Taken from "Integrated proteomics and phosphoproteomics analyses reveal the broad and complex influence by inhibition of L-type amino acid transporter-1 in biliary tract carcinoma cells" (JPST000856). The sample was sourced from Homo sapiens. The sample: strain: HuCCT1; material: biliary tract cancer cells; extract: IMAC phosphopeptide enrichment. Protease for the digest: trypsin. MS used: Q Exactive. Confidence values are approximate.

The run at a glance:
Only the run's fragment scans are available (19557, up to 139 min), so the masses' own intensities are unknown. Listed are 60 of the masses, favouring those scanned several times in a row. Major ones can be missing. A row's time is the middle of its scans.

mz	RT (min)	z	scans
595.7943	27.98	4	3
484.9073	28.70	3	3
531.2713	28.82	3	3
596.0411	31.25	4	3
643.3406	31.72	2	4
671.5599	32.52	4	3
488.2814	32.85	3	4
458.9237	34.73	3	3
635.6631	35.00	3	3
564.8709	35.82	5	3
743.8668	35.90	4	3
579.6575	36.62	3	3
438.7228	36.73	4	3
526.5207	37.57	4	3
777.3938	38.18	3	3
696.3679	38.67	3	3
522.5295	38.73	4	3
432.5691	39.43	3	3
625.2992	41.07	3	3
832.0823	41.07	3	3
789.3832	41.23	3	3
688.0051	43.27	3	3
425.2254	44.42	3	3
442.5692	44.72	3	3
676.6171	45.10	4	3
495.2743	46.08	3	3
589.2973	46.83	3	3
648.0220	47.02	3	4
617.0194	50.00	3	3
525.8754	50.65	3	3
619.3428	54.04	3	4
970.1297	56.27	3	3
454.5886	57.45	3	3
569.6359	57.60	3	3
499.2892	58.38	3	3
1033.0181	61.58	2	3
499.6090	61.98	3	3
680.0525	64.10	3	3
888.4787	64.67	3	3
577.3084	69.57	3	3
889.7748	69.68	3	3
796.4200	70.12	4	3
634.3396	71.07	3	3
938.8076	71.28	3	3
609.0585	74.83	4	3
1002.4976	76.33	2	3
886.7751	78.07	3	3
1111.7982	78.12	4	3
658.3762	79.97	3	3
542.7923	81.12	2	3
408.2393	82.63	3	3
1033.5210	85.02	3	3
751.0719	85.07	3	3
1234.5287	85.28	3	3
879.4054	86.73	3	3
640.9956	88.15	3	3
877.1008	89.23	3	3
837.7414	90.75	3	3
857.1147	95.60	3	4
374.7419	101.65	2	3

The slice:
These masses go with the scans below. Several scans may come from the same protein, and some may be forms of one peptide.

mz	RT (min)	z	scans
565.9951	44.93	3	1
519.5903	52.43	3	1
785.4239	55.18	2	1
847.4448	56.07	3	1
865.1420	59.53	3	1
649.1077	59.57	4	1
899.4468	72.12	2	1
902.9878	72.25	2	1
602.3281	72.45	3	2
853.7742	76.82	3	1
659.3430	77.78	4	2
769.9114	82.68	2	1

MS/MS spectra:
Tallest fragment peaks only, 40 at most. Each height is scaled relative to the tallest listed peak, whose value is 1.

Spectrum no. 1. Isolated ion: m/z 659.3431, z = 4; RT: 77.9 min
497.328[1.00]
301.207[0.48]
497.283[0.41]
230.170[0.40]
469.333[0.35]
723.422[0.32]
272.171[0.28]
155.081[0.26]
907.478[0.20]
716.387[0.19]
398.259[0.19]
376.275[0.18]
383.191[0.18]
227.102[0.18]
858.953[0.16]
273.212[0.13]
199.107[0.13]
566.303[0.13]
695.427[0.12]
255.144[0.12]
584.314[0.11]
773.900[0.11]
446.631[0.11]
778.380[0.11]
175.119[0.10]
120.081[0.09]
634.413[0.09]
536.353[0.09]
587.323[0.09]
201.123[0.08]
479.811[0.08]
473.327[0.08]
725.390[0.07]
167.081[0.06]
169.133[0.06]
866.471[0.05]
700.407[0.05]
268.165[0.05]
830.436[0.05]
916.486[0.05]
Peak annotations:
175.119	y1
272.171	y2
497.283	y4
301.207	b1
398.259	b2
497.328	b3
723.422	b5
255.144	y2-NH3
566.303	y5-H3PO4
778.380	y7-H3PO4
716.387	y13-H3PO4²⁺
773.900	y14-H3PO4²⁺
830.436	y15-H3PO4²⁺
858.953	y16-H3PO4²⁺
907.478	y17-H3PO4²⁺
273.212	a1
469.333	a3
695.427	a5
155.081	PG internal
199.107	PE-CO internal
201.123	LS internal
227.102	PE internal
268.165	PGL internal
383.191	PGLD internal
230.170	cleaved tag
Rank 1: [TMT6plex]-APVPEPGLDLSLSPRPDS[Phospho]PQPR (0.85) or [TMT6plex]-APVPEPGLDLSLS[Phospho]PRPDSPQPR (0.05) or [TMT6plex]-APVPEPGLDLS[Phospho]LSPRPDSPQPR (0.05)
Localization is not certain.

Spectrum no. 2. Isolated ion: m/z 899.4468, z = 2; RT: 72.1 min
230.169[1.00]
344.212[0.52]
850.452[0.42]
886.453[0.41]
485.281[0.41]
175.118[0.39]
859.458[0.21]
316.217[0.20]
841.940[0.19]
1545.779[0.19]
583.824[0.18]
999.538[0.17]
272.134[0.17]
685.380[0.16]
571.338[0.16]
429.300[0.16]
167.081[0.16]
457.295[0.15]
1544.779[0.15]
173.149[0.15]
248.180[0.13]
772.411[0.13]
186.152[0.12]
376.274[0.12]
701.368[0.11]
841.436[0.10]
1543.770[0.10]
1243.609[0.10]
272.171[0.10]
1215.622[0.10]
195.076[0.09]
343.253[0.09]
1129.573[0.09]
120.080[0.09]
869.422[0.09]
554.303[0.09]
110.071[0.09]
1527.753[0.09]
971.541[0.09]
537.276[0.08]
Peak annotations:
175.118	y1
485.281	y4
344.212	b1
457.295	b2
571.338	b3
685.380	b4
772.411	b5
886.453	b6
999.538	b7
272.134	y2-NH3
701.368	y6-H3PO4
1243.609	y11-H3PO4
869.422	b6-NH3
1129.573	b8-NH3
1215.622	b9-H3PO4
316.217	a1
429.300	a2
971.541	a7
850.452	precursor-H3PO4²⁺
120.080	Imm-F
230.169	cleaved tag
Rank 1: [TMT6plex]-NLNNSNLFS[Phospho]PVNR (0.99)

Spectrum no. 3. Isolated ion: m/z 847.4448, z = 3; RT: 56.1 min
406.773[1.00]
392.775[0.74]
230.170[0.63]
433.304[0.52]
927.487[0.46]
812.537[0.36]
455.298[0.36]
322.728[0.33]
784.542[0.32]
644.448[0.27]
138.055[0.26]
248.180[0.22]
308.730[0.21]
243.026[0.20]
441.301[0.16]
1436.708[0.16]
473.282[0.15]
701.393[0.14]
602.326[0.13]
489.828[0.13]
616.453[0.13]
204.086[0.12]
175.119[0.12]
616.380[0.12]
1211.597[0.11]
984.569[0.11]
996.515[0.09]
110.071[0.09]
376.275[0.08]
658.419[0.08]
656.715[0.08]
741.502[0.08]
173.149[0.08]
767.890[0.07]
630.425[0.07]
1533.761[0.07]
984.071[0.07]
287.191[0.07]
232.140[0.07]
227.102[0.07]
Peak annotations:
175.119	y1
232.140	y2
473.282	y4
602.326	y5
701.393	y6
927.487	y8
287.191	b1
644.448	b2
322.728	b2²⁺
741.502	b3
812.537	b4
406.773	b4²⁺
455.298	b5²⁺
616.380	b8²⁺
996.515	y9-H3PO4
1211.597	y11-H3PO4
1436.708	y13-H3PO4
1533.761	y14-H3PO4
616.453	a2
784.542	a4
227.102	PE internal
230.170	cleaved tag
Rank 1: [TMT6plex]-GK[TMT6plex]PAPPPQSQS[Phospho]PEVEQLGR (0.95)

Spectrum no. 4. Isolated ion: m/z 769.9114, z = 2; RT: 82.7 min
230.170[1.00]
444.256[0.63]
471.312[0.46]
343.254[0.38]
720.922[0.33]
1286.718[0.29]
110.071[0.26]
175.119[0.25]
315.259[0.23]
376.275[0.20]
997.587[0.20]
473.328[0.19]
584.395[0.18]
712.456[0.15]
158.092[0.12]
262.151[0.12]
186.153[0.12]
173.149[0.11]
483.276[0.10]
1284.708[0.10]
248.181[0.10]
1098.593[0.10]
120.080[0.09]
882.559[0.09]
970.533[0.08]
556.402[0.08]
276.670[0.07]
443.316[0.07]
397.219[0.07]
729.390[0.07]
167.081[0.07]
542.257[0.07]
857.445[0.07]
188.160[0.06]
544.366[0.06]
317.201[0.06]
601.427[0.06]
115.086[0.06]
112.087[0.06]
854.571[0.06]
Peak annotations:
175.119	y1
262.151	y2
343.254	b1
471.312	b2
584.395	b3
712.456	b4
882.559	b6
997.587	b7
158.092	y1-NH3
444.256	y4-H3PO4
729.390	y7-H3PO4
857.445	y8-H3PO4
970.533	y9-H3PO4
1098.593	y10-H3PO4
315.259	a1
443.316	a2
556.402	a3
720.922	precursor-H3PO4²⁺
112.087	Imm-R-NH3
230.170	cleaved tag
Rank 1: [TMT6plex]-LQLQGLDLS[Phospho]SR (0.90) or [TMT6plex]-LQLQGLDLSS[Phospho]R (0.05)
Localization is not certain.

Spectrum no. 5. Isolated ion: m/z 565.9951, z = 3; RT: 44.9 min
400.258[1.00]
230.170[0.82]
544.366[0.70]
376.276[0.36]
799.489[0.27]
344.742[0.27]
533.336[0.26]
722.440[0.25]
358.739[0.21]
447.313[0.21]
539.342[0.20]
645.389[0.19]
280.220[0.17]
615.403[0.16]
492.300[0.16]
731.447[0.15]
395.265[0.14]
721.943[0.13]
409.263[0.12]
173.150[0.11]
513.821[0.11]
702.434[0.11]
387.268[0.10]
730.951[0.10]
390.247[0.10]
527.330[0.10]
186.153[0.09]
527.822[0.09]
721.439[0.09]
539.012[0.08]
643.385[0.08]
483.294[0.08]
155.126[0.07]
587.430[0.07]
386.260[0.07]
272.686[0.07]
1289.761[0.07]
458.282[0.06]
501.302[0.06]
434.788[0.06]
Peak annotations:
376.276	y1
447.313	y2
544.366	y3
272.686	y3²⁺
615.403	y4
702.434	y5
799.489	y6
587.430	b1
358.739	b2²⁺
400.258	b3-H3PO4²⁺
492.300	b5-H3PO4²⁺
527.822	b6-H3PO4²⁺
533.336	precursor-H3PO4³⁺
230.170	cleaved tag
Rank 1: [TMT6plex]-K[TMT6plex]ET[Phospho]PSAPAK[TMT6plex] (0.99)

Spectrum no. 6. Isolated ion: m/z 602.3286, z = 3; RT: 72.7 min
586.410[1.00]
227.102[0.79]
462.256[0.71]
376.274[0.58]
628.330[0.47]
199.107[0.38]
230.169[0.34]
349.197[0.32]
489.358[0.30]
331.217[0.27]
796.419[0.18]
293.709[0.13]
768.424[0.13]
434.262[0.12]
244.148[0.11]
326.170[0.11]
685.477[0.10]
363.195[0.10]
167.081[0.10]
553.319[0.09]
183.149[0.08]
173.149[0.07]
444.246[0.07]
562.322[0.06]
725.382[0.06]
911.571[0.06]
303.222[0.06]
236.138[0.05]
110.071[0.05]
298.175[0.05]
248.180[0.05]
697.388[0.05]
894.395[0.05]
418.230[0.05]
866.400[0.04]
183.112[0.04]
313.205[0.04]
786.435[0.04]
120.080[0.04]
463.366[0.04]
Peak annotations:
376.274	y1
489.358	y2
586.410	y3
293.709	y3²⁺
685.477	y4
911.571	y6
331.217	b1
462.256	b2
894.395	b6
444.246	b2-H2O
628.330	b4-H3PO4
725.382	b5-H3PO4
796.419	b6-H3PO4
303.222	a1
434.262	a2
866.400	a6
199.107	PE-CO internal
227.102	PE internal
326.170	PEV internal
230.169	cleaved tag
Rank 1: [TMT6plex]-TMPS[Phospho]PAPEVPLK[TMT6plex] (0.99)

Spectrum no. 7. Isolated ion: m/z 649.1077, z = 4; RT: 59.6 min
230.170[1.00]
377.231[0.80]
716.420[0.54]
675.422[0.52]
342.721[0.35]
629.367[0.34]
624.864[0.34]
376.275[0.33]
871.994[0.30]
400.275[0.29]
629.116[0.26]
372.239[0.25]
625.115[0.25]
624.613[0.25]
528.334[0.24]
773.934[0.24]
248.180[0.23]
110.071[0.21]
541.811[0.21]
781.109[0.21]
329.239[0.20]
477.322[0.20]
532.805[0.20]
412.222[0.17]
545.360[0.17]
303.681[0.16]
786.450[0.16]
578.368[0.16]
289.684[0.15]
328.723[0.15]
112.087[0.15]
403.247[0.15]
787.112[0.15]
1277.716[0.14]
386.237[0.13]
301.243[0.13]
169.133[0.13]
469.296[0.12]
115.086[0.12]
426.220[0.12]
Peak annotations:
376.275	y1
477.322	y2
578.368	y3
675.422	y4
716.420	y11²⁺
773.934	y12²⁺
871.994	y14²⁺
329.239	b1
400.275	b2
528.334	b3
342.721	b4²⁺
426.220	b5²⁺
786.450	y5-H2O
377.231	b5-H3PO4²⁺
532.805	b8-H3PO4²⁺
301.243	a1
624.613	precursor-H3PO4⁴⁺
112.087	Imm-R-NH3
230.170	cleaved tag
624.864	precursor-H3PO4⁴⁺ M+1
625.115	precursor-H3PO4⁴⁺ M+2
Rank 1: [TMT6plex]-VAQRS[Phospho]PVDSGTILREPTTK[TMT6plex] (0.99)

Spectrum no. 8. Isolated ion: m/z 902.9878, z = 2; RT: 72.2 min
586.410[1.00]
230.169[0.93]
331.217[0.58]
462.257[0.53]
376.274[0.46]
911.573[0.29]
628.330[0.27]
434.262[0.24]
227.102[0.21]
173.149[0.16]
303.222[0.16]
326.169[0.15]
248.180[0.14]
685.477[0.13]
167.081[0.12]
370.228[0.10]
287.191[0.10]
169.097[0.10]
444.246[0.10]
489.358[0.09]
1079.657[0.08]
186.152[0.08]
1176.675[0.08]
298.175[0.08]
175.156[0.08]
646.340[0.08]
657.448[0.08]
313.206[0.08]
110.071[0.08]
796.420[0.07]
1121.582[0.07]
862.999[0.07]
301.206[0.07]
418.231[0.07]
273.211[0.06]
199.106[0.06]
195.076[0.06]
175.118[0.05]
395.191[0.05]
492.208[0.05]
Same neutral mass as scan 6, in a different charge state and at about the same time. Shared peaks include that scan's b1, b2, y1, y2, y3, y4 and y6.
Peak annotations:
376.274	y1
489.358	y2
586.410	y3
685.477	y4
911.573	y6
1079.657	y8
331.217	b1
462.257	b2
444.246	b2-H2O
628.330	b4-H3PO4
796.420	b6-H3PO4
1121.582	b9-H3PO4
303.222	a1
434.262	a2
169.097	PA internal
199.106	PE-CO internal
227.102	PE internal
326.169	PEV internal
395.191	PAPE internal
230.169	cleaved tag
Rank 1: [TMT6plex]-TMPS[Phospho]PAPEVPLK[TMT6plex] (0.99)

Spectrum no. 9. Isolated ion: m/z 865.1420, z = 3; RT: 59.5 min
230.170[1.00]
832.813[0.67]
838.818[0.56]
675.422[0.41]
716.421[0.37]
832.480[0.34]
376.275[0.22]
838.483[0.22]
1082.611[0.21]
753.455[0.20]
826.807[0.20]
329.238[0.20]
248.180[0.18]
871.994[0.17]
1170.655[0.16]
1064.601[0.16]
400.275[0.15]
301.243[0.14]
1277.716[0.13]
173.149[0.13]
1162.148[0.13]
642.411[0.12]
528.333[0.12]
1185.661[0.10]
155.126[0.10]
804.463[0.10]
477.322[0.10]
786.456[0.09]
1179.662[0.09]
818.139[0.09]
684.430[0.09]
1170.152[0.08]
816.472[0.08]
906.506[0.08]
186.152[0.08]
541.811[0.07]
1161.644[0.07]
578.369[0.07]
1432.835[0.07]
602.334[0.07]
Same neutral mass as scan 7, at another charge and at about the same time. Shared peaks include scan 7's b2, b3, y1, y2, y3, y4, y11²⁺ and y14²⁺.
Peak annotations:
376.275	y1
477.322	y2
578.369	y3
675.422	y4
804.463	y5
716.421	y11²⁺
871.994	y14²⁺
329.238	b1
400.275	b2
528.333	b3
684.430	b4
786.456	y5-H2O
906.506	y15-H3PO4²⁺
753.455	b5-H3PO4
1064.601	b8-H3PO4
301.243	a1
832.480	precursor-H3PO4³⁺
230.170	cleaved tag
832.813	precursor-H3PO4³⁺ M+1
Rank 1: [TMT6plex]-VAQRS[Phospho]PVDSGTILREPTTK[TMT6plex] (0.95)

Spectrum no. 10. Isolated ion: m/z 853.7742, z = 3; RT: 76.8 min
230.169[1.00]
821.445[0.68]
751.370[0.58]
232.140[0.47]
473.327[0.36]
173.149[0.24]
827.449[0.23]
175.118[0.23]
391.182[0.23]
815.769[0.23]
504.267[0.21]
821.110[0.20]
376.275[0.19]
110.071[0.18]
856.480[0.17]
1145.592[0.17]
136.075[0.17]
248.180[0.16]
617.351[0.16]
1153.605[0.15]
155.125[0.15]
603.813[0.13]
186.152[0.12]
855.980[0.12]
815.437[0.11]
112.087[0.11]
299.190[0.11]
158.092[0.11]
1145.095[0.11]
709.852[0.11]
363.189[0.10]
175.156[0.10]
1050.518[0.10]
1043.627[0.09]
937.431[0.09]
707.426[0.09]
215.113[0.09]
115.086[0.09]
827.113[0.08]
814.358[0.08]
Peak annotations:
175.118	y1
232.140	y2
751.370	y6
937.431	y8
1050.518	y9
603.813	y10²⁺
709.852	y12²⁺
158.092	y1-NH3
215.113	y2-NH3
112.087	Imm-R-NH3
136.075	Imm-Y
230.169	cleaved tag
Rank 1: [TMT6plex]-C[Carbamidomethyl]LIK[TMT6plex]S[Phospho]PDRLADINYEGR at M+1 (0.90)

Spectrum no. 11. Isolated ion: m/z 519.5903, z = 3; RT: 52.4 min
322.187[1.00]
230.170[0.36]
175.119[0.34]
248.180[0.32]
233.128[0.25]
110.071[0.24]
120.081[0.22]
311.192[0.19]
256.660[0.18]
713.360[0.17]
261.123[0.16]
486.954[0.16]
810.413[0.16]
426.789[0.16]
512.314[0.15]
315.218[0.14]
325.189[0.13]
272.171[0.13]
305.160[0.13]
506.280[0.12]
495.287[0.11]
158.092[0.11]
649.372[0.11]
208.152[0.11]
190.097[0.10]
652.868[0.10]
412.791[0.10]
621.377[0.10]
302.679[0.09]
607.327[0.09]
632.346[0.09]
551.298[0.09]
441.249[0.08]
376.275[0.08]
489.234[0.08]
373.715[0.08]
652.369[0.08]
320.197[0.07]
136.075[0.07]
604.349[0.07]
Peak annotations:
175.119	y1
322.187	y2
713.360	y5
810.413	y6
158.092	y1-NH3
305.160	y2-NH3
512.314	b3-H3PO4
256.660	b3-H3PO4²⁺
649.372	b4-H3PO4
325.189	b4-H3PO4²⁺
373.715	b5-H3PO4²⁺
233.128	PY-CO internal
261.123	PY internal
489.234	PYID internal
110.071	Imm-H
120.081	Imm-F
136.075	Imm-Y
230.170	cleaved tag
Rank 1: [TMT6plex]-RGS[Phospho]HPYIDFR (0.99)

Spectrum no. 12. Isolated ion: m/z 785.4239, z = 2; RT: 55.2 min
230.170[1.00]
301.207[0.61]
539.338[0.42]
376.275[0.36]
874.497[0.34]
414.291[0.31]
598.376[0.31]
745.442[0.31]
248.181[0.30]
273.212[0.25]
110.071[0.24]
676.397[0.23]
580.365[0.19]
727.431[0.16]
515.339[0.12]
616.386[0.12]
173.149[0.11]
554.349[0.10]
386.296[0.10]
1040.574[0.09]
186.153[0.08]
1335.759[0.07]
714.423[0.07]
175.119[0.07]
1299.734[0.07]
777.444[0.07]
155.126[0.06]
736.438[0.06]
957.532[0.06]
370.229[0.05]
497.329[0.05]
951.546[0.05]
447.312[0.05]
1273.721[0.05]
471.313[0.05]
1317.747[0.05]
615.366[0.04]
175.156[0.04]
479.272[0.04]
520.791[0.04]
Peak annotations:
376.275	y1
539.338	y2
676.397	y3
777.444	y4
874.497	y5
301.207	b1
414.291	b2
515.339	b3
957.532	y6-H3PO4
479.272	y6-H3PO4²⁺
497.329	b3-H2O
598.376	b4-H3PO4
273.212	a1
386.296	a2
736.438	precursor-H3PO4²⁺
110.071	Imm-H
230.170	cleaved tag
Rank 1: [TMT6plex]-ALTT[Phospho]PTHYK[TMT6plex] (0.99)

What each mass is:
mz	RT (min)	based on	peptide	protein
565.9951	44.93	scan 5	[TMT6plex]-K[TMT6plex]ET[Phospho]PSAPAK[TMT6plex]	CENPF
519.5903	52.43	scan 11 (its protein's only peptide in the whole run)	[TMT6plex]-RGS[Phospho]HPYIDFR	PDE7A (rests on one peptide)
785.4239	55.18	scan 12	[TMT6plex]-ALTT[Phospho]PTHYK[TMT6plex]	NUP98
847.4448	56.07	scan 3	[TMT6plex]-GK[TMT6plex]PAPPPQSQS[Phospho]PEVEQLGR	NUP98
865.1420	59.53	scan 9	[TMT6plex]-VAQRS[Phospho]PVDSGTILREPTTK[TMT6plex]	CENPF
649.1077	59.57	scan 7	[TMT6plex]-VAQRS[Phospho]PVDSGTILREPTTK[TMT6plex]	CENPF
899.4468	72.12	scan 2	[TMT6plex]-NLNNSNLFS[Phospho]PVNR	NUP98
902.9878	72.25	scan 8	[TMT6plex]-TMPS[Phospho]PAPEVPLK[TMT6plex]	NUP98
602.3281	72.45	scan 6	[TMT6plex]-TMPS[Phospho]PAPEVPLK[TMT6plex]	NUP98
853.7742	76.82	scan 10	[TMT6plex]-C[Carbamidomethyl]LIK[TMT6plex]S[Phospho]PDRLADINYEGR at M+1	NUP98
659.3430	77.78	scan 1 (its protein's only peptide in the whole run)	[TMT6plex]-APVPEPGLDLSLSPRPDS[Phospho]PQPR (site uncertain)	PPP1R35 (rests on one peptide)
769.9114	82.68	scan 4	[TMT6plex]-LQLQGLDLS[Phospho]SR (site uncertain)	CENPF

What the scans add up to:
- Scans 2, 3, 6, 8, 10 and 12: 5 peptides of Nuclear pore complex protein Nup98-Nup96 (NUP98, P52948). These scans cover residues 543-551, 604-616, 835-851, 924-942 and 1096-1107 of its 1817 residues.
- Scans 4, 5, 7 and 9: 3 peptides of Centromere protein F (CENPF, P49454). These scans cover residues 1539-1547, 1643-1653 and 3050-3068 of its 3114 residues.